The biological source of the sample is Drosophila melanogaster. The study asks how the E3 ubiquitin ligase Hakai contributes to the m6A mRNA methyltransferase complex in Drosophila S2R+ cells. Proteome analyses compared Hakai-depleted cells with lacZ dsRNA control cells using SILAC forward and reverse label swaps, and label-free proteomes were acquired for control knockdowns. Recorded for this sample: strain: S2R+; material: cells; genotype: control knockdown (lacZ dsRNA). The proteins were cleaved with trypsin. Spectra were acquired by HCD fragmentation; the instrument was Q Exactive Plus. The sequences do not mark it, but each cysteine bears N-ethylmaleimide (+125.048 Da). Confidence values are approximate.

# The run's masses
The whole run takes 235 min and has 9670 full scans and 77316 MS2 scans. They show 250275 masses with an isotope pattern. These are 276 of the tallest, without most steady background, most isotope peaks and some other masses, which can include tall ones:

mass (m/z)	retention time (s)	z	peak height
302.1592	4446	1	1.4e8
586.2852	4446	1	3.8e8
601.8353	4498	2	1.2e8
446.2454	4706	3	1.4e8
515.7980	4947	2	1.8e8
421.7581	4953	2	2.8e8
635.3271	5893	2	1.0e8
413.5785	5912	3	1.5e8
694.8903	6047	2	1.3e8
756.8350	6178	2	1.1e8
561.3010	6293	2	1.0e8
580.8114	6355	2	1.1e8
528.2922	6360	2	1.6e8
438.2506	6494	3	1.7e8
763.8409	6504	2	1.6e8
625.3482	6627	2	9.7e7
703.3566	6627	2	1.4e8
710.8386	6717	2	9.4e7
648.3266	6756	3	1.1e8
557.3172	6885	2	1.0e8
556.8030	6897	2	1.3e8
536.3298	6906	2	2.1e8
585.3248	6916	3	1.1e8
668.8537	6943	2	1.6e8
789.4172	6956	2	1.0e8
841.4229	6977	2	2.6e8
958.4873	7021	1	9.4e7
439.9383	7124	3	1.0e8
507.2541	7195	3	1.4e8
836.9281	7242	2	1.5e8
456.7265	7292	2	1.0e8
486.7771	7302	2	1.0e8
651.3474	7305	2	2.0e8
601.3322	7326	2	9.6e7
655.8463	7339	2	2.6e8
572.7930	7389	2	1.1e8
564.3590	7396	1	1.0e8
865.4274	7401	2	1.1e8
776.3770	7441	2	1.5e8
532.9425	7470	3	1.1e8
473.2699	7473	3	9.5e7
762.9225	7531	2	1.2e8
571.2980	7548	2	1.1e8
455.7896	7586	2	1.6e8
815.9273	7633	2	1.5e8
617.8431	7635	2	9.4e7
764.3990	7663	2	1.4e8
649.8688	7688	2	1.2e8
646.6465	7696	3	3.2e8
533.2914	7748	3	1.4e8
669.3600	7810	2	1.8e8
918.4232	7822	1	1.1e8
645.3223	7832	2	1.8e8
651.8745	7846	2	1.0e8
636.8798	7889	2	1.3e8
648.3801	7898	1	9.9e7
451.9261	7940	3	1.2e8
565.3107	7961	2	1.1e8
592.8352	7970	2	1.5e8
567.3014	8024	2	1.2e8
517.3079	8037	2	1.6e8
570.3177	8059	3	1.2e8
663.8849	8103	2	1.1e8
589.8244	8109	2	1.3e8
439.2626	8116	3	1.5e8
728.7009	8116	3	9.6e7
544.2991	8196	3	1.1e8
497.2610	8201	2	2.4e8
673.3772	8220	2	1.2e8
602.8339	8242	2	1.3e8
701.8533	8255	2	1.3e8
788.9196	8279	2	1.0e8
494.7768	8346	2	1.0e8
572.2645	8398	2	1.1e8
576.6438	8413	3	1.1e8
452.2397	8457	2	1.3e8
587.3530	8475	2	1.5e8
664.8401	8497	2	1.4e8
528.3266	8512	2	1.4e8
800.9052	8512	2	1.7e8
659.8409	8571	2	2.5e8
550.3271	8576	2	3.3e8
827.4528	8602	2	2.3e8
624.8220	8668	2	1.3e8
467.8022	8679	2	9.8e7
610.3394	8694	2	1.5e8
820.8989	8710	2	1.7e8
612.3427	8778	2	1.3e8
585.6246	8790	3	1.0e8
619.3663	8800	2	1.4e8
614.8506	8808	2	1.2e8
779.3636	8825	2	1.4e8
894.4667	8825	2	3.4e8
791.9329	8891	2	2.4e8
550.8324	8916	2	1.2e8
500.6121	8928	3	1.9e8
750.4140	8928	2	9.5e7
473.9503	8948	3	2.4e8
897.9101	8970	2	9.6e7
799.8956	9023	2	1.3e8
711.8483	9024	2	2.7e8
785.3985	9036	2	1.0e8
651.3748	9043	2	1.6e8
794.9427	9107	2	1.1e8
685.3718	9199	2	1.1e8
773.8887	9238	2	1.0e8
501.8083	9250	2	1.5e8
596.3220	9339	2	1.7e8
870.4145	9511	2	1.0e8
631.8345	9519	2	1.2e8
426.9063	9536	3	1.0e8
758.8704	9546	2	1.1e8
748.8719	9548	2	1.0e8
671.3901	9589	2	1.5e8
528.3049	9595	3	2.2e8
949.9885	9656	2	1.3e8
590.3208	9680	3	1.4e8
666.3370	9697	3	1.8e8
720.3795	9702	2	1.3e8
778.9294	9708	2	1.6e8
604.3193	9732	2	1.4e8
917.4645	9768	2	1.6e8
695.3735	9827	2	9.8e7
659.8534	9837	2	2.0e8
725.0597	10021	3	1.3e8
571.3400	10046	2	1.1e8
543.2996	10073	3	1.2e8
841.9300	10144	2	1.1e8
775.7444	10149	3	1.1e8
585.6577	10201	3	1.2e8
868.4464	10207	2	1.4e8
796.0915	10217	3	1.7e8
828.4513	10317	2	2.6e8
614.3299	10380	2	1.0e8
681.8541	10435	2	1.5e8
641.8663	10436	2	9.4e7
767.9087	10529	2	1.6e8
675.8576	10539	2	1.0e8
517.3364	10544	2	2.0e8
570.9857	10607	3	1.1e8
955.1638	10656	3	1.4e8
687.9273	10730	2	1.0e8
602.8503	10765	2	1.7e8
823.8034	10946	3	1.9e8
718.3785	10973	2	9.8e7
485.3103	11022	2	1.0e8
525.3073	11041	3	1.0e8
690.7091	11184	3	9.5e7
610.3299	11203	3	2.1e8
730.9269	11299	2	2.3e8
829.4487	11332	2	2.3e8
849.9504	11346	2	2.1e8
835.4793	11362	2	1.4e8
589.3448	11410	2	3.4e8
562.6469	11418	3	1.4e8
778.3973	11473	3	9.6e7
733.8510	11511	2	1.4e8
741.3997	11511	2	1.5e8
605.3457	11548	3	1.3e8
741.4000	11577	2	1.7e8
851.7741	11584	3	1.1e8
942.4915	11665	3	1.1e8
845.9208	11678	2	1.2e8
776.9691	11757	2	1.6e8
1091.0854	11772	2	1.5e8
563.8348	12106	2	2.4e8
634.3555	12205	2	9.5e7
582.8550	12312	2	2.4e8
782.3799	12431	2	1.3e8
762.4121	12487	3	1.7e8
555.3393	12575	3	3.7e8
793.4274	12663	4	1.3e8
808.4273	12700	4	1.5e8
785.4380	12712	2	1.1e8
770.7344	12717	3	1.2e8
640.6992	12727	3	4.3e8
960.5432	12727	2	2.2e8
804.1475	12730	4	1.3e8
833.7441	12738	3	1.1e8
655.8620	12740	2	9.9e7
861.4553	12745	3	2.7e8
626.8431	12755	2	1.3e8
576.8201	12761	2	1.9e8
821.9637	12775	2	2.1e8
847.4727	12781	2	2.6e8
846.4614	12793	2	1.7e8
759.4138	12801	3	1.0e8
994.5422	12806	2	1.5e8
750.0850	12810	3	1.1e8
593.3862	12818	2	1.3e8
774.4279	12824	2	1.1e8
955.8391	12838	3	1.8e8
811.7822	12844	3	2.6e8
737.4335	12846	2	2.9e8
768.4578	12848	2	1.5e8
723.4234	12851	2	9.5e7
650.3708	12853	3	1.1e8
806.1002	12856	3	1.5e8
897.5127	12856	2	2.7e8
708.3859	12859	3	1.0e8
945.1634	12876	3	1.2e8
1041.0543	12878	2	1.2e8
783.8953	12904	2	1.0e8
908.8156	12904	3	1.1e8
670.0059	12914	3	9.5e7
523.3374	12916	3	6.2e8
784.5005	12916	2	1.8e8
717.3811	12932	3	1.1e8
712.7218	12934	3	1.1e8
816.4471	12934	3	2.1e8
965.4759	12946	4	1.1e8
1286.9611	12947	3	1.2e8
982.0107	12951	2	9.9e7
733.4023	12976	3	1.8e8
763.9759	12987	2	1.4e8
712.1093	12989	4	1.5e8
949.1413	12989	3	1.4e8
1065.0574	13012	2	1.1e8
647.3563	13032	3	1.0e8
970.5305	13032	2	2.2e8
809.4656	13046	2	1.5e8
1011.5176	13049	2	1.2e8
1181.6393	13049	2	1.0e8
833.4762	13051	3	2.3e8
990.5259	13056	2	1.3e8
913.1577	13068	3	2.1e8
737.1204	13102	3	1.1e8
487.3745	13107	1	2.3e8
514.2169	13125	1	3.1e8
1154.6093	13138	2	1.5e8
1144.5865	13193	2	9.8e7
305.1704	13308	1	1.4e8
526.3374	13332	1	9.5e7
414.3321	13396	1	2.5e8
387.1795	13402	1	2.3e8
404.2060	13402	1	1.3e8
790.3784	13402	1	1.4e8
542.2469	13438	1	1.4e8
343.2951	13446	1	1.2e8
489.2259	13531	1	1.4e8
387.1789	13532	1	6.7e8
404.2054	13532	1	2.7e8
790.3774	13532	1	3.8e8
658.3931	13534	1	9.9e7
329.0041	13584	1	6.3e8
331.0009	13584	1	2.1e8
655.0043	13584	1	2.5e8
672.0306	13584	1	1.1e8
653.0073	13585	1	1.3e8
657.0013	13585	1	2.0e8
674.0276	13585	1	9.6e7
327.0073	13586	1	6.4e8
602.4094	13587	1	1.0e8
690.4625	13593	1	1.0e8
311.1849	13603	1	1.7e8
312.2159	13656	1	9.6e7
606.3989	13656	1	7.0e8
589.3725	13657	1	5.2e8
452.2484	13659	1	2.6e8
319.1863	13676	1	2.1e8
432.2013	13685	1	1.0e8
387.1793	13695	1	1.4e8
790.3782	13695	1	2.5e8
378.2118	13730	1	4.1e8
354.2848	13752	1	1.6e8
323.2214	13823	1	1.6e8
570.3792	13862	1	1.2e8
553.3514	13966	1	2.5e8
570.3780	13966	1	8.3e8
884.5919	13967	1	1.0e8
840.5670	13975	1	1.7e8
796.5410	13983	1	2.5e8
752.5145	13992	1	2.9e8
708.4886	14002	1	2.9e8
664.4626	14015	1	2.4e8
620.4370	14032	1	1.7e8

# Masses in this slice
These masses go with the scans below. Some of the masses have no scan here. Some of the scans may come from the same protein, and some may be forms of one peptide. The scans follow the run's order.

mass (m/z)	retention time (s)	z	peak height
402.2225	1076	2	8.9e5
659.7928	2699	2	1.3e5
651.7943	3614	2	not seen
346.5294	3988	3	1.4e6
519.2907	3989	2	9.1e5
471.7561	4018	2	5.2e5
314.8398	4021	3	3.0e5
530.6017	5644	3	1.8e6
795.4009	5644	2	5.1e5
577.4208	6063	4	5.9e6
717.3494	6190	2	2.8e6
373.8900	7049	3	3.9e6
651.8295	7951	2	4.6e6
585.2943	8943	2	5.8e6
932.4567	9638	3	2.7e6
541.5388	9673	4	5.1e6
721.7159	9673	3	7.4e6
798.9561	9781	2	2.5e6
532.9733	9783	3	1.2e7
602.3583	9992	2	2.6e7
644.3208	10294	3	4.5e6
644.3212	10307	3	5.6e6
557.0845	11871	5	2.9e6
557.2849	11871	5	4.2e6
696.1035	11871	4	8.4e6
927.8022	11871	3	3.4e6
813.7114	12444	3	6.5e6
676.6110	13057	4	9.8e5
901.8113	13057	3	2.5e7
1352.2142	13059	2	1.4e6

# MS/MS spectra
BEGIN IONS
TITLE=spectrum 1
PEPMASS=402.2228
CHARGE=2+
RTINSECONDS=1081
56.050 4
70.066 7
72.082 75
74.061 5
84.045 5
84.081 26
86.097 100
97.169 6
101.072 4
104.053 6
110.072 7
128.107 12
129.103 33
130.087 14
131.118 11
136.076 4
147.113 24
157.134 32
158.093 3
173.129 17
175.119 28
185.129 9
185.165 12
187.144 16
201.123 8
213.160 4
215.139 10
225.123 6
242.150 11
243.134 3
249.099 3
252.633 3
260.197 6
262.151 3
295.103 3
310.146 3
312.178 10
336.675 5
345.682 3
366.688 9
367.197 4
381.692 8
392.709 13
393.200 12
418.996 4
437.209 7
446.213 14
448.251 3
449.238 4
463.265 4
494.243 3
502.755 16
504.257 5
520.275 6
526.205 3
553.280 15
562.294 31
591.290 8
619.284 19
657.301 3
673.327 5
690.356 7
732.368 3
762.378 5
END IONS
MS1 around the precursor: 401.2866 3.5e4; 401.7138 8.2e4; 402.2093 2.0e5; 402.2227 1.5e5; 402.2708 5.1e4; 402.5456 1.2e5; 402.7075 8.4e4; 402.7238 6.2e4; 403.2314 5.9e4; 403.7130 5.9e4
Candidate sequences:
1. LQNSVSR (very high)
Peak labels: V immonium 72.082 | Q-NH3 immonium 84.045 | L/I immonium 86.097 | Q immonium 101.072 | y1-NH3 158.093 | y1 175.119 | b2-NH3 225.123 | b2 242.150 | y2 262.151 | y6-H2O^2+ 336.675 | y6^2+ 345.682 | y4 448.251 | y5 562.294 | y6-NH3 673.327 | y6 690.356

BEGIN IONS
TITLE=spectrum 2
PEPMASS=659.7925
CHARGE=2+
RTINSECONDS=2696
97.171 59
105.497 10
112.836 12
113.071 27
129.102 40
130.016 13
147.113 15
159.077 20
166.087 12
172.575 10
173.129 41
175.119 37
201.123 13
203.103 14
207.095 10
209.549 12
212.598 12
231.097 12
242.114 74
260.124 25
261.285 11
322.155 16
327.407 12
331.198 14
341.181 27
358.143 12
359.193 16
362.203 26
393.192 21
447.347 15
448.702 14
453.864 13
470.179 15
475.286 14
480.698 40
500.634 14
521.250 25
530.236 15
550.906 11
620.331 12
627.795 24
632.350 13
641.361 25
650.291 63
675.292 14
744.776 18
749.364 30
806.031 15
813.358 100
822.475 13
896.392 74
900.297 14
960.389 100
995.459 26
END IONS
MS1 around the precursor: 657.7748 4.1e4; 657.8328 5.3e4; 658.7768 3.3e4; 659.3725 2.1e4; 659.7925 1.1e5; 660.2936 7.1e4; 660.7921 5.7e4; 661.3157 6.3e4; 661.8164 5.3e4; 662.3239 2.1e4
Candidate sequences:
1. ASTVM[Oxidation]YEQAM[Oxidation]R (very high)
Peak labels: b2 159.077 | int(TV-CO) 173.129 | y1 175.119 | int(TV) 201.123 | b3-H2O 242.114 | b3 260.124 | y2 322.155 | a4 331.198 | b4-H2O 341.181 | b4 359.193 | y3 393.192 | y7-CH4SO^2+ 448.702 | y7^2+ 480.698 | y4 521.250 | y8^2+ 530.236 | p-CH4SO^2+ 627.795 | y5 650.291 | y6 813.358 | y7-CH4SO 896.392 | y7 960.389 | y8-CH4SO 995.459

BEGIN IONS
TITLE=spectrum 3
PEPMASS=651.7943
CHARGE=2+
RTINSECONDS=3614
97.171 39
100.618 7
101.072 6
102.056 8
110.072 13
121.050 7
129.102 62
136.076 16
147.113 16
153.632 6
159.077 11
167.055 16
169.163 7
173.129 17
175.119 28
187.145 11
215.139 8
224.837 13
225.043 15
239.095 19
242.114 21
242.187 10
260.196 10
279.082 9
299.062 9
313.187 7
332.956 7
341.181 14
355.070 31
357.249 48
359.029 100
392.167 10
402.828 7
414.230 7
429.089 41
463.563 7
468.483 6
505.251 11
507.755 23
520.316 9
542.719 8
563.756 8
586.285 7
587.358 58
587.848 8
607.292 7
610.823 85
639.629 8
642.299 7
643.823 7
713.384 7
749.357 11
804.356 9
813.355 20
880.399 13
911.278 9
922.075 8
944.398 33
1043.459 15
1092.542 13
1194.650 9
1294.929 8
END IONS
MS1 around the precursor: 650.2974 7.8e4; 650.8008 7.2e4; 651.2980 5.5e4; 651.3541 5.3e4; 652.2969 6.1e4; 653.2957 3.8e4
Compared with scan 2, this peptide measures about 16.00 Da lighter. Recurring here: that scan's b2, y1 and y6. Shifted by that mass: that scan's y7 to 944.398.
Candidate sequences:
1. ASTVMYEQAM[Oxidation]R (high)
2. ASTVM[Oxidation]YEQAMR (very low)
Positional isomers that this scan does not fully resolve.
Peak labels (first sequence): Q immonium 101.072 | E immonium 102.056 | Y immonium 136.076 | b2 159.077 | y1 175.119 | b3-H2O 242.114 | b4-H2O 341.181 | y9-H2O^2+ 563.756 | y6-CH4SO 749.357 | y6 813.355 | y7-CH4SO 880.399 | y7 944.398 | y8 1043.459

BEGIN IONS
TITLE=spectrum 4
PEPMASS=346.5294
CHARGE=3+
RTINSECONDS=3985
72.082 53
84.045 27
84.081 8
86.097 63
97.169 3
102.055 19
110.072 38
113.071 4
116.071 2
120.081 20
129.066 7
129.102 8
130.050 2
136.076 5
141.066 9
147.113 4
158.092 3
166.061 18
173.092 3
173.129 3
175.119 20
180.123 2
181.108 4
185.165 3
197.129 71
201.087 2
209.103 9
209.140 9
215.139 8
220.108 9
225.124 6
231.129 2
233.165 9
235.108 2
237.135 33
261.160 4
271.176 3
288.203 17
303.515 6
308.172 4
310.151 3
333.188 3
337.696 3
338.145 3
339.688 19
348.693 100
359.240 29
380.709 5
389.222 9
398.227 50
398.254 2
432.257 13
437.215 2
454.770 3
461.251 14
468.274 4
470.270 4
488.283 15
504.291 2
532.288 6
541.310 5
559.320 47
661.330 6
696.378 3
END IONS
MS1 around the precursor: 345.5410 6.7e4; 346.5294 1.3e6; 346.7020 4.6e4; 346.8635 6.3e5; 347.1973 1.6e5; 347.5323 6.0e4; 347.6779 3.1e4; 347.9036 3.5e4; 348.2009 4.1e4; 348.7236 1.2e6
Candidate sequences:
1. ELVHAEALR (very high)
Peak labels: V immonium 72.082 | E-H2O immonium 84.045 | L/I immonium 86.097 | a1 102.055 | H immonium 110.072 | y1-NH3 158.092 | int(AE-CO) 173.092 | y1 175.119 | y3^2+ 180.123 | int(HA-CO) 181.108 | int(AE) 201.087 | int(HA) 209.103 | int(VH-CO) 209.140 | a2 215.139 | b2-H2O 225.124 | b4-H2O^2+ 231.129 | int(VH) 237.135 | y2-NH3 271.176 | y2 288.203 | y8^3+ 303.515 | int(VHA) 308.172 | int(HAE) 338.145 | y6-H2O^2+ 339.688 | y6^2+ 348.693 | y3 359.240 | y7-H2O^2+ 389.222 | y7^2+ 398.227 | int(VHAE) 437.215 | y8^2+ 454.770 | b4-H2O 461.251 | y4-H2O 470.270 | y4 488.283 | b5-H2O 532.288 | y5-H2O 541.310 | y5 559.320 | b6-H2O 661.330 | y6 696.378

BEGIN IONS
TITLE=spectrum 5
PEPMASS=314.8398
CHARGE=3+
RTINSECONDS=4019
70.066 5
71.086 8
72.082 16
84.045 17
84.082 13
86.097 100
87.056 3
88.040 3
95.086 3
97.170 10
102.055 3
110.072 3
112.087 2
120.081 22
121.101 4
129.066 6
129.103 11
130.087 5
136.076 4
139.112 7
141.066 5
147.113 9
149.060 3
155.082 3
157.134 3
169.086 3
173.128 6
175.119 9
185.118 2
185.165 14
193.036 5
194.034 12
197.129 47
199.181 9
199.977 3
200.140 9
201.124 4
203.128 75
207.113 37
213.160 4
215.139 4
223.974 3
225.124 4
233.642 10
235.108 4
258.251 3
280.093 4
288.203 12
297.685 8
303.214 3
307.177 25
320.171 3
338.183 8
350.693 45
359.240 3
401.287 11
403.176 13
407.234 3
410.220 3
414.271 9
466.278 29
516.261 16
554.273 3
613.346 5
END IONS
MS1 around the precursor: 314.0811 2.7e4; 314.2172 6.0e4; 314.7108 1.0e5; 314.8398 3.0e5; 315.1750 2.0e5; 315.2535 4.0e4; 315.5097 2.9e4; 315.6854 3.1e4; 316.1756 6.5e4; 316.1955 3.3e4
Candidate sequences:
1. ELSFYRK (very high)
Peak labels: E-H2O immonium 84.045 | K-NH3 immonium 84.082 | L/I immonium 86.097 | a1 102.055 | R-NH3 immonium 112.087 | F immonium 120.081 | y1-H2O 129.103 | y1-NH3 130.087 | Y immonium 136.076 | y1 147.113 | a2 215.139 | b2-H2O 225.124 | y3^2+ 233.642 | y2 303.214 | y4^2+ 307.177 | y5^2+ 350.693 | y6^2+ 407.234 | y3 466.278 | int(SFYR) 554.273 | y4 613.346

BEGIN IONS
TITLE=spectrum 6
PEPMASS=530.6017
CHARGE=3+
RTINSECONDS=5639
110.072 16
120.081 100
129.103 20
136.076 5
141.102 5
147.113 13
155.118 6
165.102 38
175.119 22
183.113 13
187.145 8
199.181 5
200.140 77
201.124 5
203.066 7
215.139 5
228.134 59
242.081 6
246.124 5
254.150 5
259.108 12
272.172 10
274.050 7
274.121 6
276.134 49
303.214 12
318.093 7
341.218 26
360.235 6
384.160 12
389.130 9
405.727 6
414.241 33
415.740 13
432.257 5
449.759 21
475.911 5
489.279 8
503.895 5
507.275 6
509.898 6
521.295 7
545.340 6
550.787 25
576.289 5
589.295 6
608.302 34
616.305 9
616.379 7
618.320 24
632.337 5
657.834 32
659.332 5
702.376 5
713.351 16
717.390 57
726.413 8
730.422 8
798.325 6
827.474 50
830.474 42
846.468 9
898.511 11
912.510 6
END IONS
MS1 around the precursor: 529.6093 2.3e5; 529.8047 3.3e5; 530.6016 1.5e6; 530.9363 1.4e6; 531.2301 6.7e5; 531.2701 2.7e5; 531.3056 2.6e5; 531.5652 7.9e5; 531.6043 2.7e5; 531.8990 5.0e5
Candidate sequences:
1. FQVDSDAPNALEKR (very high)
Peak labels: F immonium 120.081 | y1 175.119 | int(QV-CO) 200.140 | int(DS) 203.066 | int(QV) 228.134 | b2-NH3 259.108 | b2 276.134 | y2 303.214 | int(DSD) 318.093 | int(DSDA) 389.130 | y7-NH3^2+ 405.727 | y7^2+ 414.241 | y3 432.257 | y8^2+ 449.759 | y9^2+ 507.275 | y4 545.340 | y10^2+ 550.787 | y11^2+ 608.302 | y5 616.379 | y12^2+ 657.834 | y13-NH3^2+ 713.351 | y6 730.422 | y7 827.474 | y8 898.511

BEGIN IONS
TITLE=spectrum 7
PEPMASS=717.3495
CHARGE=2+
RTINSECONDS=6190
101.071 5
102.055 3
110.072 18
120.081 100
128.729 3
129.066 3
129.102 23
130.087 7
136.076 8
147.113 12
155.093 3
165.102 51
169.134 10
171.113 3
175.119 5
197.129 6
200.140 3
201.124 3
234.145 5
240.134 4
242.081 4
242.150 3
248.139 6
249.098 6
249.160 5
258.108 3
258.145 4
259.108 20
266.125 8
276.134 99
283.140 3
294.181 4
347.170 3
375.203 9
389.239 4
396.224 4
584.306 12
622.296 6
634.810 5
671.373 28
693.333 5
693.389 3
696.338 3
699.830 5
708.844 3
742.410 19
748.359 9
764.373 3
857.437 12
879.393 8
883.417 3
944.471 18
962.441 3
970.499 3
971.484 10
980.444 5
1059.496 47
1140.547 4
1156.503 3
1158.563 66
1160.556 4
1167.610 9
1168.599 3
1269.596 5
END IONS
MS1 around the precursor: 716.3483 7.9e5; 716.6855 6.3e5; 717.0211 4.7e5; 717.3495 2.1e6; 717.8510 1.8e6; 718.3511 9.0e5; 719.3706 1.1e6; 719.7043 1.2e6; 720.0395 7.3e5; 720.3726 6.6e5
Compared with scan 6, this peptide measures about 156.10 Da lighter. Shared peaks include that scan's b2. Moved by the same mass: scan 6's y2 to 147.113 (y1 here), y4 to 389.239 (y3 here), y7 to 671.373 (y6 here), y8 to 742.410 (y7 here).
Candidate sequences:
1. FQVDSDAPNALEK (very high)
Peak labels: Q immonium 101.071 | E immonium 102.055 | F immonium 120.081 | y1-H2O 129.102 | y1-NH3 130.087 | y1 147.113 | a2 248.139 | y2-H2O 258.145 | b2-NH3 259.108 | b2 276.134 | int(APN) 283.140 | b3 375.203 | y3 389.239 | int(PNAL) 396.224 | y12-H2O^2+ 634.810 | y6 671.373 | y7 742.410 | y8 857.437 | y9 944.471 | y10 1059.496

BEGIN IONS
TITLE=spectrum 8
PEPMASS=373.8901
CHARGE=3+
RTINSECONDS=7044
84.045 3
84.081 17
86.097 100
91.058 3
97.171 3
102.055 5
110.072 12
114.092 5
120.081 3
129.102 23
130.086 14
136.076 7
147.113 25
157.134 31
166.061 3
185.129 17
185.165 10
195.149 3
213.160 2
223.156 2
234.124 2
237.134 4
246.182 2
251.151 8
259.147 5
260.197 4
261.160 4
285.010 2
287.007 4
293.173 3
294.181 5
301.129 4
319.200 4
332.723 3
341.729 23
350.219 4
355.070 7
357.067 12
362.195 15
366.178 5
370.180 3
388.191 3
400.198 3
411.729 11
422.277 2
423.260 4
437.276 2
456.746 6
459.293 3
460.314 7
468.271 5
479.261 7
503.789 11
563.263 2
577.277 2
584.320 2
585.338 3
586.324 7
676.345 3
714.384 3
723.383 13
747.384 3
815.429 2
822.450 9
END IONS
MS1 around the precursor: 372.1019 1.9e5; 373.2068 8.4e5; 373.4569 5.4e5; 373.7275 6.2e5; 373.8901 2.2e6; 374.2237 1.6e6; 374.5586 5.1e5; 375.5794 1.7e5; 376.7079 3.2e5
Candidate sequences:
1. LAIVHYYLK (very high)
Peak labels: K-NH3 immonium 84.081 | L/I immonium 86.097 | H immonium 110.072 | y1-H2O 129.102 | y1-NH3 130.086 | Y immonium 136.076 | y1 147.113 | a2 157.134 | b2 185.129 | int(VH) 237.134 | y2 260.197 | int(HY) 301.129 | y5^2+ 362.195 | int(VHY) 400.198 | y6^2+ 411.729 | y3 423.260 | y7^2+ 468.271 | y8^2+ 503.789 | int(VHYY) 563.263 | int(HYYL) 577.277 | y4 586.324 | y5 723.383 | y6 822.450
Looks chimeric with: VLHIDPTEYKFK, charge 4, m/z 373.21; its peaks: b2 213.160 | y2 294.181 | b3 350.219 | y3 422.277 | y4 585.338 | y5 714.384 | y6 815.429

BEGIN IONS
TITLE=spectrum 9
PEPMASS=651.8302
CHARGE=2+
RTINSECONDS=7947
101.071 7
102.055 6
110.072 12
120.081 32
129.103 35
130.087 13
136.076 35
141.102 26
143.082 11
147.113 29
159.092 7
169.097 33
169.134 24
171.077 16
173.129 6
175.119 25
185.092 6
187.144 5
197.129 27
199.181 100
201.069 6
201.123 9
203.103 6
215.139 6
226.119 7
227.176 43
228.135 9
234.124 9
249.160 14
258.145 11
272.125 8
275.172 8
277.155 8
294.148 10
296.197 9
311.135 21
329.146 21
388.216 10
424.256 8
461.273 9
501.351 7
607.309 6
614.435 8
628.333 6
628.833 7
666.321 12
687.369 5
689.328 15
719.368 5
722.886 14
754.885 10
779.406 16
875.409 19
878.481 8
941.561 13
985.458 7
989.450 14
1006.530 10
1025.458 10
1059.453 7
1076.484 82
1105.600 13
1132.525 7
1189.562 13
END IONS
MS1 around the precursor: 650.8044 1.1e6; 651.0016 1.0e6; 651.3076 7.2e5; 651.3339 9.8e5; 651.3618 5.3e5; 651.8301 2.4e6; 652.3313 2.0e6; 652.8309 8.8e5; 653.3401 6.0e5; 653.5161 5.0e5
Candidate sequences:
1. ILSNWCSVQK (very high)
Peak labels: Q immonium 101.071 | y1-H2O 129.103 | y1-NH3 130.087 | y1 147.113 | W immonium 159.092 | a2 199.181 | b2 227.176 | y2-NH3 258.145 | y2 275.172 | b3-H2O 296.197 | y4 461.273 | y5 689.328 | y6 875.409 | y7 989.450 | y8-NH3 1059.453 | y8 1076.484 | y9 1189.562

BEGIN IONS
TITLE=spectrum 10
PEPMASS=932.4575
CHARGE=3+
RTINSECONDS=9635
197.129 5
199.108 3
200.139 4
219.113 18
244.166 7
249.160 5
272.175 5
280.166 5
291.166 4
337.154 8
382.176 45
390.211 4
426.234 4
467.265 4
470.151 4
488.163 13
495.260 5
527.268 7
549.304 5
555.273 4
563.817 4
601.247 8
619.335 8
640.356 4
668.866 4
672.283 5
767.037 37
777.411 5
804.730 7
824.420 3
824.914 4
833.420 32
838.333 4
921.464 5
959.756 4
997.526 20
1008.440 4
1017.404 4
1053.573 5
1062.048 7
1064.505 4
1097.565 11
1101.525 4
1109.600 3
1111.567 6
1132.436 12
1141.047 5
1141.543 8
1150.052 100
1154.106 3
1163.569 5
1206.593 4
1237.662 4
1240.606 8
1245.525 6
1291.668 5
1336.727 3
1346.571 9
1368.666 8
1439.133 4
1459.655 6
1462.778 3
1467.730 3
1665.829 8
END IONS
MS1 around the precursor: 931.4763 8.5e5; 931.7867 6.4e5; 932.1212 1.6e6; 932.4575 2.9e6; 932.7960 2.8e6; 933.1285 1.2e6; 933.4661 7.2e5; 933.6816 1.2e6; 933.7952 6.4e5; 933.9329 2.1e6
Candidate sequences:
1. WIAKPVLGDEQVITIDQDNDDGEPK (high)
Peak labels: y2 244.166 | a2 272.175 | b11^2+ 619.335 | b12^2+ 668.866 | y9 1017.404 | b10 1109.600 | y10 1132.436 | b11 1237.662 | y11 1245.525 | b12 1336.727 | y12 1346.571 | y13 1459.655

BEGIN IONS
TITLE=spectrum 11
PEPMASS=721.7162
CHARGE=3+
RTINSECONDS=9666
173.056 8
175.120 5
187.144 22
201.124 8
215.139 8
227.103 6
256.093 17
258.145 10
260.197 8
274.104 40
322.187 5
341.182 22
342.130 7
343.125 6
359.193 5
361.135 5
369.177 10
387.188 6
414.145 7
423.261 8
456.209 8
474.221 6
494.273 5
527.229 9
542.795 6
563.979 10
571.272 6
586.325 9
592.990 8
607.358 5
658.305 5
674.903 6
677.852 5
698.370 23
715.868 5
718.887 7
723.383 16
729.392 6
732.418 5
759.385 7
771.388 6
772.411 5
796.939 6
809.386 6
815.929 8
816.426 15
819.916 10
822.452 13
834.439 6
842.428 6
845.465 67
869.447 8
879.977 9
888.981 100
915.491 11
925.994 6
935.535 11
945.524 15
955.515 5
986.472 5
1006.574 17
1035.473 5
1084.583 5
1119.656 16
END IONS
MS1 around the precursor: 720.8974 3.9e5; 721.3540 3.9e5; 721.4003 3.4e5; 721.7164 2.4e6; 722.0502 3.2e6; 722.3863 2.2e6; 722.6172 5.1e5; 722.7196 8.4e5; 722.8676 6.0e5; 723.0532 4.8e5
Relative to scan 8, the neutral mass is about 1043.48 Da heavier. The peaks in common include that scan's y2, y3, y4, y5 and y6.
Candidate sequences:
1. GDTISPEDTKLAIVHYYLK (very high)
Peak labels: b2 173.056 | int(TI-CO) 187.144 | int(IS) 201.124 | int(TI) 215.139 | int(PE) 227.103 | b3-H2O 256.093 | y2 260.197 | b3 274.104 | int(PED) 342.130 | a4 359.193 | b4-H2O 369.177 | b4 387.188 | y3 423.261 | b5-H2O 456.209 | b5 474.221 | b6 571.272 | y4 586.325 | y11^2+ 674.903 | y5 723.383 | y12^2+ 732.418 | y13^2+ 796.939 | y6 822.452 | y14^2+ 845.465 | y15-H2O^2+ 879.977 | y15^2+ 888.981 | y7 935.535 | y16^2+ 945.524 | y8 1006.574 | y9 1119.656

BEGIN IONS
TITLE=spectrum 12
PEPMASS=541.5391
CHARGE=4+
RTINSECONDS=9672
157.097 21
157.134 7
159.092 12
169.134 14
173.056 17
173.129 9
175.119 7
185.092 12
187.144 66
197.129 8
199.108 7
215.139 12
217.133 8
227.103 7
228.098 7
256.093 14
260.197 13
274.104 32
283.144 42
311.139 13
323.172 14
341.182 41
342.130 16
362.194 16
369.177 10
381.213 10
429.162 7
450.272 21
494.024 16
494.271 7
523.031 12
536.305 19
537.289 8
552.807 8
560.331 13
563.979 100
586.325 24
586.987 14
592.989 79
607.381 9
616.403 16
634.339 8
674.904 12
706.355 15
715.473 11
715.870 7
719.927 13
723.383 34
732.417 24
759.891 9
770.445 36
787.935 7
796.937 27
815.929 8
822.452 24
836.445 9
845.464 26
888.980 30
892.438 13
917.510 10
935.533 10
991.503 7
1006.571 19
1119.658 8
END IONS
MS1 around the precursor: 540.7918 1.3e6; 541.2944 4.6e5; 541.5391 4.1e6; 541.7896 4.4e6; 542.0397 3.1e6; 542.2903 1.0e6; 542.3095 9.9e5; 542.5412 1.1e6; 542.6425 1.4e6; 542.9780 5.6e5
The same neutral mass as scan 11, at another charge and at about the same time. Recurring here: that scan's y7, y8, y9, y11^2+, y12^2+, y13^2+, y14^2+ and y15^2+.
Candidate sequences:
1. GDTISPEDTKLAIVHYYLK (very high)
Peak labels: int(SP-CO) 157.097 | b2 173.056 | int(SP) 185.092 | int(TI-CO) 187.144 | int(TI-H2O) 197.129 | int(PE-CO) 199.108 | int(TI) 215.139 | int(PE) 227.103 | b3-H2O 256.093 | y2 260.197 | b3 274.104 | int(PED) 342.130 | y5^2+ 362.194 | b4-H2O 369.177 | int(SPED) 429.162 | y11^3+ 450.272 | y9^2+ 560.331 | y14^3+ 563.979 | y4 586.325 | y15^3+ 592.989 | y11^2+ 674.904 | y5-NH3 706.355 | y5 723.383 | y12^2+ 732.417 | y13-H2O^2+ 787.935 | y13^2+ 796.937 | y6 822.452 | y14^2+ 845.464 | y15^2+ 888.980 | y7 935.533 | y8 1006.571 | y9 1119.658

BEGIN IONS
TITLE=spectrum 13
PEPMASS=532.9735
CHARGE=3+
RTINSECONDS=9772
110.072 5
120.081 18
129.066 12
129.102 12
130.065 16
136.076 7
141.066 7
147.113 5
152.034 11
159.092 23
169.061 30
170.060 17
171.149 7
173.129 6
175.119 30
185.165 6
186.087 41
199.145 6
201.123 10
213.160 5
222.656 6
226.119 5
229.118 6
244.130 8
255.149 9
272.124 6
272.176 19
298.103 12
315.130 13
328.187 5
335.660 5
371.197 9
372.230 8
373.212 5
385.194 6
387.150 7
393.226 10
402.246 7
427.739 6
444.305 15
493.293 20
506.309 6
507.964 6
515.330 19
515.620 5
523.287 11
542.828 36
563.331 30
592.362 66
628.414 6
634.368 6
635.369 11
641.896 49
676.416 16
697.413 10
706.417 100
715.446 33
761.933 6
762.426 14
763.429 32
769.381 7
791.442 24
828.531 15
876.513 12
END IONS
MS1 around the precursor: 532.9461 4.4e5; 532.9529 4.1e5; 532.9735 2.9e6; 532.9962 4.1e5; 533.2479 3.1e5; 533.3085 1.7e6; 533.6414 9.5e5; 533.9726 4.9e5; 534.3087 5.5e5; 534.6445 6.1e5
Candidate sequences:
1. GQEVVVLELADIRR (very high)
Peak labels: b2-NH3 169.061 | int(VV-CO) 171.149 | y1 175.119 | int(VL-CO) 185.165 | b2 186.087 | int(VV) 199.145 | int(EV-CO) 201.123 | int(VL) 213.160 | y3^2+ 222.656 | int(EV) 229.118 | b3-NH3 298.103 | b3 315.130 | int(EVV) 328.187 | y6^2+ 372.230 | y3 444.305 | y8^2+ 493.293 | y9^2+ 542.828 | y10^2+ 592.362 | y11^2+ 641.896 | y12-H2O^2+ 697.413 | y12^2+ 706.417 | y13-NH3^2+ 761.933

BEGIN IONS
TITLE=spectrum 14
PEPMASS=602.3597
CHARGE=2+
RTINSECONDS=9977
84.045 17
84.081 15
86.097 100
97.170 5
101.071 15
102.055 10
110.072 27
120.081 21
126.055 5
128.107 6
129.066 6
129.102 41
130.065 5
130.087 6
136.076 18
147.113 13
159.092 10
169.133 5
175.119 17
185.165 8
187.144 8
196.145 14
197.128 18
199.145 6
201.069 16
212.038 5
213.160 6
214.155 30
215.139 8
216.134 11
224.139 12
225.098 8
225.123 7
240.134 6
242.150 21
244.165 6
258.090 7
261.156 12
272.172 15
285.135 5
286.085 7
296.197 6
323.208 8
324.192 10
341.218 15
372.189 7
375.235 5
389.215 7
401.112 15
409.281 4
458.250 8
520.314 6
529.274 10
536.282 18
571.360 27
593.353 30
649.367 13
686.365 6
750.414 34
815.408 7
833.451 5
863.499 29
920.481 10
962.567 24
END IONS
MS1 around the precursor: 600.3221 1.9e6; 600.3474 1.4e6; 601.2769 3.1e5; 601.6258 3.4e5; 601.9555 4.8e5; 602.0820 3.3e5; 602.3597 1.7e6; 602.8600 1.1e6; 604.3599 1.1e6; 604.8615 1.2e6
Candidate sequences:
1. QLVITLFQNK (very high)
Peak labels: Q-NH3 immonium 84.045 | K-NH3 immonium 84.081 | L/I immonium 86.097 | a1 101.071 | F immonium 120.081 | y1-H2O 129.102 | y1-NH3 130.087 | y1 147.113 | int(LV-CO) 185.165 | int(IT-CO) 187.144 | int(IT-H2O) 197.128 | int(LV) 213.160 | a2 214.155 | int(IT) 215.139 | b2-H2O 224.139 | b2-NH3 225.123 | b2 242.150 | y2 261.156 | b3-H2O 323.208 | b3-NH3 324.192 | b3 341.218 | y3-NH3 372.189 | y3 389.215 | y4 536.282 | p-H2O^2+ 593.353 | y5 649.367 | y6 750.414 | y7 863.499 | y8 962.567

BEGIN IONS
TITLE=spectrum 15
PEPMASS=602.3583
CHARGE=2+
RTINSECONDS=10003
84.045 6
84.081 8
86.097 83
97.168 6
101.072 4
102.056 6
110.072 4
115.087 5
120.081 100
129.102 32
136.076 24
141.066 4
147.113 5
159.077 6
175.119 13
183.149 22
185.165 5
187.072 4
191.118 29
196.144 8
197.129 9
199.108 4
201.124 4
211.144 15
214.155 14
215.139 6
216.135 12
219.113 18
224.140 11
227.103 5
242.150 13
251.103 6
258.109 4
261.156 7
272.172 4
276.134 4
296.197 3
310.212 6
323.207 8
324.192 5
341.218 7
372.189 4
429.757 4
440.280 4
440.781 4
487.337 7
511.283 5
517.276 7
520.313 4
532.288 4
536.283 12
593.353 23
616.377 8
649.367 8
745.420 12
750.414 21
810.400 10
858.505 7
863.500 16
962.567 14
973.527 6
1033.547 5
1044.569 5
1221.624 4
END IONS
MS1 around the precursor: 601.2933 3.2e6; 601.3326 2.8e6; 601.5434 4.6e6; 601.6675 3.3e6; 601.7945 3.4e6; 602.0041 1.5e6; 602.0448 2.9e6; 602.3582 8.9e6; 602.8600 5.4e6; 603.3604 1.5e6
The same precursor as scan 14 and at about the same time. The peaks in common include that scan's b3, y1, y2, y4, y5, y6, y7 and y8.
Candidate sequences:
1. QLVITLFQNK (very high)
Peak labels: Q-NH3 immonium 84.045 | K-NH3 immonium 84.081 | L/I immonium 86.097 | a1 101.072 | F immonium 120.081 | y1-H2O 129.102 | y1 147.113 | int(IT-H2O) 197.129 | a2 214.155 | int(IT) 215.139 | b2-H2O 224.140 | b2 242.150 | y2 261.156 | int(FQ) 276.134 | b3-H2O 323.207 | b3-NH3 324.192 | b3 341.218 | y3-NH3 372.189 | y4 536.283 | p-H2O^2+ 593.353 | y5 649.367 | y6 750.414 | y7 863.500 | y8 962.567
Looks chimeric with: FAADYSKPESFDADLEEALKR, charge 4, m/z 601.29; its peaks: y1 175.119 | b2 219.113 | y4 487.337 | y5 616.377 | y6 745.420 | y7 858.505 | y8 973.527 | y9 1044.569

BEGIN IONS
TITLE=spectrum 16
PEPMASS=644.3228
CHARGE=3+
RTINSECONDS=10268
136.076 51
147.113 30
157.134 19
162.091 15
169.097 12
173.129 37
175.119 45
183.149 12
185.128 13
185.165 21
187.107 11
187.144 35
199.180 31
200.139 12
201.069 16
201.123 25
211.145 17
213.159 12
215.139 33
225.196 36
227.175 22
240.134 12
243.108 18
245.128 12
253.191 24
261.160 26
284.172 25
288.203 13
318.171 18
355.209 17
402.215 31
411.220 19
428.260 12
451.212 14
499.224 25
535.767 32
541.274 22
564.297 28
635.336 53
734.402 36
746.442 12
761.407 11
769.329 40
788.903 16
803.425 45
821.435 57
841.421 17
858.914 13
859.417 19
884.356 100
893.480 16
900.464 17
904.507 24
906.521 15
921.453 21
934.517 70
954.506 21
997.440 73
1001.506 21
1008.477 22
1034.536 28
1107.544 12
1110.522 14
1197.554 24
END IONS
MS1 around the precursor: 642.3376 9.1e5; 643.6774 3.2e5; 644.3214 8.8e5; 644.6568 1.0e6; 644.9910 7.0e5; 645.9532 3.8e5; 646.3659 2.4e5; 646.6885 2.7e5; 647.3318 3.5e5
Candidate sequences:
1. RFM[Oxidation]LAVSLLDCGEAHK (very high)
Peak labels: y1 147.113 | int(LA-CO) 157.134 | int(VS-H2O) 169.097 | int(SL-CO) 173.129 | int(LA) 185.128 | int(VS) 187.107 | int(LL-CO) 199.180 | int(SL) 201.123 | int(LL) 227.175 | y2 284.172 | b5^2+ 318.171 | y3 355.209 | b7-H2O^2+ 402.215 | b7^2+ 411.220 | b3 451.212 | y8^2+ 499.224 | y5 541.274 | b4 564.297 | b5 635.336 | b6 734.402 | y6 769.329 | b7-H2O 803.425 | b7 821.435 | y7 884.356 | a8 906.521 | b8 934.517 | y8 997.440 | y9 1110.522 | y10 1197.554

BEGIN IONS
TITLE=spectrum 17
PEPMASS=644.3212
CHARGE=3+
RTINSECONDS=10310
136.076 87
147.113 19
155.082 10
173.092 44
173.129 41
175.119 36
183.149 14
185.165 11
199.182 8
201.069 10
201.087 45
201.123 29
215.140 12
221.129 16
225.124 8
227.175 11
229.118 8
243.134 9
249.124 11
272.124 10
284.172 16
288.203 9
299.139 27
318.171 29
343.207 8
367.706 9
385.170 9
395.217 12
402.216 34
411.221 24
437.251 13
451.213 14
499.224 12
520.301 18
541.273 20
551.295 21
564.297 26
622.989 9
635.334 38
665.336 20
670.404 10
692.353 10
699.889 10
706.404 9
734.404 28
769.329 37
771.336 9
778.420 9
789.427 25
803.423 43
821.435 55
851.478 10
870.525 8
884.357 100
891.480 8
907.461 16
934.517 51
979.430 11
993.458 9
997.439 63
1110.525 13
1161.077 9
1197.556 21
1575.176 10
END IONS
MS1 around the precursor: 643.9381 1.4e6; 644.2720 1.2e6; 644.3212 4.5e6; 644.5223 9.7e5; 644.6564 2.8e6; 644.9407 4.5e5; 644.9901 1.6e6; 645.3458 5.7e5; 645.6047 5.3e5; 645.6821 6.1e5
The same precursor as scan 16. The peaks in common include scan 16's y2, y5, y6, y7, y8, y8^2+, y9 and y10.
Candidate sequences:
1. RFM[Oxidation]LAVSLLDCGEAHK (very high)
Peak labels: y1 147.113 | int(EA-CO) 173.092 | int(SL-CO) 173.129 | int(LL-CO) 199.182 | int(EA) 201.087 | int(SL) 201.123 | int(LL) 227.175 | int(LD) 229.118 | y2 284.172 | b5^2+ 318.171 | b6^2+ 367.706 | y6^2+ 385.170 | b7-H2O^2+ 402.216 | b7^2+ 411.221 | b3 451.213 | y8^2+ 499.224 | y5 541.273 | b4 564.297 | p-CH4SO^3+ 622.989 | b5 635.334 | b6-CH4SO 670.404 | a6 706.404 | b6 734.404 | y6 769.329 | b7-H2O 803.423 | b7 821.435 | b8-CH4SO 870.525 | y7 884.357 | b8 934.517 | y8-H2O 979.430 | y8 997.439 | y9 1110.525 | y10 1197.556

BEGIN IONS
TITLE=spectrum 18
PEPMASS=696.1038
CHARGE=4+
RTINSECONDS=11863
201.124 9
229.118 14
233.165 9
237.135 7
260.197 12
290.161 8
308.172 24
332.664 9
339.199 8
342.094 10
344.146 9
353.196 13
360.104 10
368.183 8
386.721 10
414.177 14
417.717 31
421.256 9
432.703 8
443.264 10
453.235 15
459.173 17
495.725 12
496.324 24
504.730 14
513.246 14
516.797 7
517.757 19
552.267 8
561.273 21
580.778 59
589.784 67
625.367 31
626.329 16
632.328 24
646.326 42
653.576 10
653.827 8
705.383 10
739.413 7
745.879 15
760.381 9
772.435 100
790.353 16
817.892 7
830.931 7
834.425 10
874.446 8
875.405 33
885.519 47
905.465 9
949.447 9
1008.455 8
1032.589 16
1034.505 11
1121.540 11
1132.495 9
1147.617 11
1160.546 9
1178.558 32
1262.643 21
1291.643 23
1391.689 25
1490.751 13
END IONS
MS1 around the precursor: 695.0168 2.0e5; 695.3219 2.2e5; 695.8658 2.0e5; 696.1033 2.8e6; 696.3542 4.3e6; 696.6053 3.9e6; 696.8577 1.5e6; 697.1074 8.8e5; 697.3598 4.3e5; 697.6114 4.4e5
Candidate sequences:
1. AVHLFHEAESGIVEDDFLFEHVLK (very high)
Peak labels: int(VE-CO) 201.124 | int(VE) 229.118 | int(VH) 237.135 | y2 260.197 | b3-H2O 290.161 | b3 308.172 | int(EDD-H2O) 342.094 | int(VED) 344.146 | b6^2+ 353.196 | int(EDD) 360.104 | y6^2+ 386.721 | int(FHE) 414.177 | b7^2+ 417.717 | b4 421.256 | y7^2+ 443.264 | b8^2+ 453.235 | int(VEDD) 459.173 | y4 496.324 | int(FEHV) 513.246 | y8^2+ 516.797 | b9^2+ 517.757 | b10-H2O^2+ 552.267 | b10^2+ 561.273 | b11-H2O^2+ 580.778 | b11^2+ 589.784 | y5 625.367 | b12^2+ 646.326 | y22^4+ 653.576 | y22^4+ M+1 653.827 | b6 705.383 | y12^2+ 745.879 | b14^2+ 760.381 | y6 772.435 | b15^2+ 817.892 | y14^2+ 830.931 | b7 834.425 | y15^2+ 874.446 | b16^2+ 875.405 | y7 885.519 | b8 905.465 | y8 1032.589 | b9 1034.505 | b10 1121.540 | y9 1147.617 | b11-H2O 1160.546 | b11 1178.558 | y10 1262.643 | b12 1291.643 | y11 1391.689 | y12 1490.751

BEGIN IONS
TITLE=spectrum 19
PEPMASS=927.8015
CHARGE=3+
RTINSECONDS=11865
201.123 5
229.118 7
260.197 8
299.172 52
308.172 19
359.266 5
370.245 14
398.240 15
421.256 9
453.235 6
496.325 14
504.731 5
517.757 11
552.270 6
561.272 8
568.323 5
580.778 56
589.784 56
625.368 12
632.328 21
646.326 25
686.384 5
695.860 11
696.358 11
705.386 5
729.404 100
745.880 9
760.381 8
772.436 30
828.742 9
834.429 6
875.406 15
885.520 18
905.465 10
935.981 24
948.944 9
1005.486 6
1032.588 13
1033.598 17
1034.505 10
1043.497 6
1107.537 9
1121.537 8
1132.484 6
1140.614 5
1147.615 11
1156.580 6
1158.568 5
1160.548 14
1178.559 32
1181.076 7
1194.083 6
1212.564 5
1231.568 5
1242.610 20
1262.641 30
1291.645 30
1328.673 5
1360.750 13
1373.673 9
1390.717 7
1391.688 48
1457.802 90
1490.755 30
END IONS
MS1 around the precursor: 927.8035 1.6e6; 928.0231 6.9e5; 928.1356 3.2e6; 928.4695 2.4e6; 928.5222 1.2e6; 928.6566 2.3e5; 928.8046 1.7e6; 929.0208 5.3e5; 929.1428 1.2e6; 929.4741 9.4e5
Same neutral mass as scan 18, in a different charge state and at about the same time. Recurring here: scan 18's y6, y7, y8, y9, y10, y11, y12 and y12^2+.
Candidate sequences:
1. AVHLFHEAESGIVEDDFLFEHVLK (very high)
Peak labels: int(VE-CO) 201.123 | int(VE) 229.118 | y2 260.197 | b3 308.172 | y3 359.266 | b4 421.256 | b8^2+ 453.235 | y4 496.325 | b9^2+ 517.757 | b10-H2O^2+ 552.270 | b10^2+ 561.272 | b5 568.323 | b11-H2O^2+ 580.778 | b11^2+ 589.784 | y5 625.368 | b12^2+ 646.326 | b13^2+ 695.860 | b13^2+ M+1 696.358 | b6 705.386 | y12^2+ 745.880 | b14^2+ 760.381 | y6 772.436 | b7 834.429 | b16^2+ 875.406 | y7 885.520 | b8 905.465 | b17^2+ 948.944 | b18^2+ 1005.486 | y8 1032.588 | b9 1034.505 | y19^2+ 1107.537 | b10 1121.537 | y9 1147.615 | b11-H2O 1160.548 | b11 1178.559 | y20^2+ 1181.076 | y10 1262.641 | b12 1291.645 | y11-H2O 1373.673 | b13 1390.717 | y11 1391.688 | y12 1490.755

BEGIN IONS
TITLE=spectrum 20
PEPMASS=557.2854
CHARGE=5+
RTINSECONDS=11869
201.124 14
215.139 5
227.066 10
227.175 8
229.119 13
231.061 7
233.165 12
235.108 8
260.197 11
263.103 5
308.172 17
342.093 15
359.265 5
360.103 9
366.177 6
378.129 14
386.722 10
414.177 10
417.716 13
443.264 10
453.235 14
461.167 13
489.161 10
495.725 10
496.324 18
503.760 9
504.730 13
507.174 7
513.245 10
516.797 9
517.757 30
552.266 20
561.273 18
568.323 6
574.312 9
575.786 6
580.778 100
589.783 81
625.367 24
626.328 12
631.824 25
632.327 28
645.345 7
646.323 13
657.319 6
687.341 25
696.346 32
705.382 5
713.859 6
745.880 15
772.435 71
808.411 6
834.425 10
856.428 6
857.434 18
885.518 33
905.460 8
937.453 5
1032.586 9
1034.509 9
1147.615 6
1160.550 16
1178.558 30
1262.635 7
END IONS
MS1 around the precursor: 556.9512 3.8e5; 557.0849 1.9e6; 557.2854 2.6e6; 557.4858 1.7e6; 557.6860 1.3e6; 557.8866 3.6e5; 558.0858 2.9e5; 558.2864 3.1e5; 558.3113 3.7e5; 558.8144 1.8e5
Candidate sequences:
1. AVHLFHEAESGIVEDDFLFEHVLK at M+1 (very high)
Peak labels: int(VE-CO) 201.124 | int(VE) 229.119 | int(DD) 231.061 | int(DF-CO) 235.108 | y2 260.197 | int(DF) 263.103 | b3 308.172 | int(EDD-H2O) 342.093 | y3 359.265 | int(EDD) 360.103 | int(EHV) 366.177 | int(DDF) 378.129 | y6^2+ 386.722 | int(FHE) 414.177 | b7^2+ 417.716 | y7^2+ 443.264 | b8^2+ 453.235 | y4 496.324 | int(EDDF) 507.174 | int(FEHV) 513.245 | y8^2+ 516.797 | b9^2+ 517.757 | b10-H2O^2+ 552.266 | b10^2+ 561.273 | b5 568.323 | y9^2+ 574.312 | b11-H2O^2+ 580.778 | b11^2+ 589.783 | y5 625.367 | y10^2+ 631.824 | y10^2+ M+1 632.327 | b12^2+ 646.323 | y11-H2O^2+ 687.341 | y11^2+ 696.346 | b6 705.382 | y12^2+ 745.880 | y6 772.435 | b7 834.425 | y7 885.518 | b8 905.460 | y8 1032.586 | b9 1034.509 | y9 1147.615 | b11-H2O 1160.550 | b11 1178.558 | y10 1262.635

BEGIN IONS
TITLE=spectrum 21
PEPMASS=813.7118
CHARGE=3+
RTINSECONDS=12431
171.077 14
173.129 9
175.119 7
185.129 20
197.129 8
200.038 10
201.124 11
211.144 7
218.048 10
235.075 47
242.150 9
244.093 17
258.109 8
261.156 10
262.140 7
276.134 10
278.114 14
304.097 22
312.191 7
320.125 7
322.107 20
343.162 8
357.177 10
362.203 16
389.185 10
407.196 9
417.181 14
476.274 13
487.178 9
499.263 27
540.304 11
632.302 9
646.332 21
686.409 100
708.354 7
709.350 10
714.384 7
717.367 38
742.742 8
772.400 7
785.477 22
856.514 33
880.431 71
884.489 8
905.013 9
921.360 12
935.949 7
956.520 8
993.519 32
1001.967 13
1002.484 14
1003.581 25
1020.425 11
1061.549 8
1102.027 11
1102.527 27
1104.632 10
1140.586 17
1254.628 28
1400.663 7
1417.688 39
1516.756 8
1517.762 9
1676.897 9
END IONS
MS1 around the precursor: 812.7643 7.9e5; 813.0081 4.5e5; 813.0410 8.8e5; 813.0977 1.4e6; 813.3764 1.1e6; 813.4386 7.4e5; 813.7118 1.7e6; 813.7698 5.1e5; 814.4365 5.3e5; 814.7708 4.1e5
Candidate sequences:
1. SM[Oxidation]SIDQNEVYNFLYAFHTNK at M+2 (very high)
Peak labels: b2-CH4SO 171.077 | int(SI-CO) 173.129 | int(SI) 201.124 | b2 235.075 | int(DQ) 244.093 | b3-CH4SO 258.109 | y2 261.156 | int(YN) 278.114 | b3-H2O 304.097 | b3 322.107 | int(NEV) 343.162 | int(IDQ) 357.177 | y3 362.203 | b4-H2O 417.181 | int(DQNE) 487.178 | y4 499.263 | y5 646.332 | y11^2+ 709.350 | y6 717.367 | y7 880.431 | b8 921.360 | y15-NH3^2+ 935.949 | y8 993.519 | y16^2+ 1001.967 | b9 1020.425 | y18^2+ 1102.027 | y18^2+ M+1 1102.527 | y9 1140.586 | y10 1254.628 | y11-NH3 1400.663 | y11 1417.688 | y12 1516.756 | y12 M+1 1517.762

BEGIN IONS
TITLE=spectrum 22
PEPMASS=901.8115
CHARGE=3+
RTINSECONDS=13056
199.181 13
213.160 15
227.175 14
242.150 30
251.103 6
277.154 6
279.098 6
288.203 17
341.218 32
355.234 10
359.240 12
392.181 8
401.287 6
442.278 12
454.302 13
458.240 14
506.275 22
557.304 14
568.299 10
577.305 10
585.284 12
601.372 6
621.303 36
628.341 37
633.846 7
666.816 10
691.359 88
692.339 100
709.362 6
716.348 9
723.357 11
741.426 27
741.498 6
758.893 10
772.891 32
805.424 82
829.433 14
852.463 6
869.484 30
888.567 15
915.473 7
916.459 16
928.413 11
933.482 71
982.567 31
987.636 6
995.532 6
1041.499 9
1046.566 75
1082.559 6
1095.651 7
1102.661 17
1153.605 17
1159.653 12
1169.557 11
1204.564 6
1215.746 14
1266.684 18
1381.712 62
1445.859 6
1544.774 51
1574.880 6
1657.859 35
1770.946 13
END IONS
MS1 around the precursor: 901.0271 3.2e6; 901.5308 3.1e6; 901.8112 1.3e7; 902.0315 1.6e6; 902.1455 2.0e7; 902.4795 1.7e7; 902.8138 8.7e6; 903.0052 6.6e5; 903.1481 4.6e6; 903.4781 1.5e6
Candidate sequences:
1. VIQLFEQHSALDYIIQLADM[Oxidation]AIR (very high)
Peak labels: int(II-CO) 199.181 | b2 213.160 | int(II) 227.175 | int(IQ) 242.150 | int(DY-CO) 251.103 | int(YI) 277.154 | int(DY) 279.098 | y2 288.203 | b3 341.218 | int(IQL) 355.234 | y3 359.240 | int(LDY) 392.181 | y4-CH4SO 442.278 | b4 454.302 | y8-H2O^2+ 458.240 | y4 506.275 | y5-CH4SO 557.304 | b10-H2O^2+ 568.299 | b10^2+ 577.305 | b5 601.372 | y5 621.303 | y6-CH4SO 628.341 | b11^2+ 633.846 | b12^2+ 691.359 | y6 692.339 | y7-CH4SO 741.426 | b13^2+ 772.891 | y7 805.424 | b14^2+ 829.433 | y8-CH4SO 869.484 | y8-H2O 915.473 | y8-NH3 916.459 | y8 933.482 | y9-CH4SO 982.567 | b8 995.532 | y9 1046.566 | b9 1082.559 | y10-CH4SO 1095.651 | b10 1153.605 | y10 1159.653 | b11 1266.684 | b12 1381.712 | b13 1544.774 | b14 1657.859 | b15 1770.946

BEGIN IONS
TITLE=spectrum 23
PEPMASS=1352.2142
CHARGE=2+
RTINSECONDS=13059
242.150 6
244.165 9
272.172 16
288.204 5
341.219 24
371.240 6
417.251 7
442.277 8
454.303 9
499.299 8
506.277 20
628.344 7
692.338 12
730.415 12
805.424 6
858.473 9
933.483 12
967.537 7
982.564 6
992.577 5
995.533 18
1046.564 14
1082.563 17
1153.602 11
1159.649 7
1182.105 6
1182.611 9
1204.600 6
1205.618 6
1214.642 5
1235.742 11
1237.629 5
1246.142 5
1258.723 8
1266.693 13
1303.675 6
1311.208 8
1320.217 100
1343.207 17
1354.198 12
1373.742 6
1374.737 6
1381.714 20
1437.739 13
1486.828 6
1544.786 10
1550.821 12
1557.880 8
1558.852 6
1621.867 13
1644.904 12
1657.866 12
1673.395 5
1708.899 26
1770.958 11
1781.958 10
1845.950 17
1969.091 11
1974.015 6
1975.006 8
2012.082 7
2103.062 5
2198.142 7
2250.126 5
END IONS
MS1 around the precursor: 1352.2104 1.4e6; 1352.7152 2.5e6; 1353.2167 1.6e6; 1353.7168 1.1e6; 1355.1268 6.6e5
Same neutral mass as scan 22, at another charge and at about the same time. Shared peaks include scan 22's b15, y2, y4, y6, y7, y8, y9 and y10.
Candidate sequences:
1. VIQLFEQHSALDYIIQLADM[Oxidation]AIR (very high)
Peak labels: int(IQ) 242.150 | y2 288.204 | b3 341.219 | y4-CH4SO 442.277 | b4 454.303 | y4 506.277 | y6-CH4SO 628.344 | y6 692.338 | b6 730.415 | y7 805.424 | b7 858.473 | y8 933.483 | a8 967.537 | y9-CH4SO 982.564 | b8 995.533 | y9 1046.564 | b9 1082.563 | b10 1153.602 | y10 1159.649 | y20^2+ 1182.105 | y20^2+ M+1 1182.611 | y21-NH3^2+ 1237.629 | y21^2+ 1246.142 | y11-CH4SO 1258.723 | b11 1266.693 | p-CH4SO^2+ 1320.217 | p-H2O^2+ 1343.207 | y12-CH4SO 1373.742 | y12-CH4SO M+1 1374.737 | b12 1381.714 | y12 1437.739 | y13-CH4SO 1486.828 | b13 1544.786 | y13 1550.821 | y14 1621.867 | y15-CH4SO 1644.904 | b14 1657.866 | y15 1708.899 | b15 1770.958 | y16-CH4SO 1781.958 | y16 1845.950 | y17 1974.015 | y17 M+1 1975.006 | b17 2012.082 | y18 2103.062 | b19 2198.142 | y19 2250.126

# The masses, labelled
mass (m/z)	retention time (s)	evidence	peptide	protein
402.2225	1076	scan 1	LQNSVSR	Nup160
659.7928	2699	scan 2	ASTVM[Oxidation]YEQAM[Oxidation]R	Nup160
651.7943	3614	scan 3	ASTVMYEQAM[Oxidation]R (site uncertain)	Nup160
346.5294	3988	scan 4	ELVHAEALR	Nup160
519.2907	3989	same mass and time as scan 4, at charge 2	ELVHAEALR	Nup160
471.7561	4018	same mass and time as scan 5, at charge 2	ELSFYRK	Nup160
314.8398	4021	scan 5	ELSFYRK	Nup160
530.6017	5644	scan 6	FQVDSDAPNALEKR	Nup160
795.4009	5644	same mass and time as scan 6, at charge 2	FQVDSDAPNALEKR	Nup160
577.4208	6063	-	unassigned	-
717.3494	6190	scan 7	FQVDSDAPNALEK	Nup160
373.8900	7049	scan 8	LAIVHYYLK	Nup160
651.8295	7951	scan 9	ILSNWCSVQK	Nup160
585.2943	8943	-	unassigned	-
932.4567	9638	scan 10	WIAKPVLGDEQVITIDQDNDDGEPK	Nup160
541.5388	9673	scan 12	GDTISPEDTKLAIVHYYLK	Nup160
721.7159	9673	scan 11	GDTISPEDTKLAIVHYYLK	Nup160
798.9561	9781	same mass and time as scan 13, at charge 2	GQEVVVLELADIRR	Nup160
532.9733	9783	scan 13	GQEVVVLELADIRR	Nup160
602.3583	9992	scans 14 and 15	QLVITLFQNK	Nup160
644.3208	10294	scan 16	RFM[Oxidation]LAVSLLDCGEAHK	Nup160
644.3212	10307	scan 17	RFM[Oxidation]LAVSLLDCGEAHK	Nup160
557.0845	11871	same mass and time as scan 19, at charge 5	AVHLFHEAESGIVEDDFLFEHVLK	Nup160
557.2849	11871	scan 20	AVHLFHEAESGIVEDDFLFEHVLK at M+1	Nup160
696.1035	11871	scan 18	AVHLFHEAESGIVEDDFLFEHVLK	Nup160
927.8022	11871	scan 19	AVHLFHEAESGIVEDDFLFEHVLK	Nup160
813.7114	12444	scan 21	SM[Oxidation]SIDQNEVYNFLYAFHTNK at M+2	Nup160
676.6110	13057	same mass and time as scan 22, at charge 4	VIQLFEQHSALDYIIQLADM[Oxidation]AIR	Nup160
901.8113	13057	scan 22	VIQLFEQHSALDYIIQLADM[Oxidation]AIR	Nup160
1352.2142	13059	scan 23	VIQLFEQHSALDYIIQLADM[Oxidation]AIR	Nup160

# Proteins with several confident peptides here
- Scans 1, 2, 3, 4, 5, 6, 7, 8, 9, 10, 11, 12, 13, 14, 15, 16, 17, 18, 19, 20, 21, 22 and 23: 16 peptides of Nuclear pore complex protein Nup160 homolog (Nup160, Q9VKJ3). These scans cover residues 849-858, 862-901, 909-957, 1005-1014, 1041-1060, 1066-1090, 1110-1134 and 1141-1170 of its 1411 residues.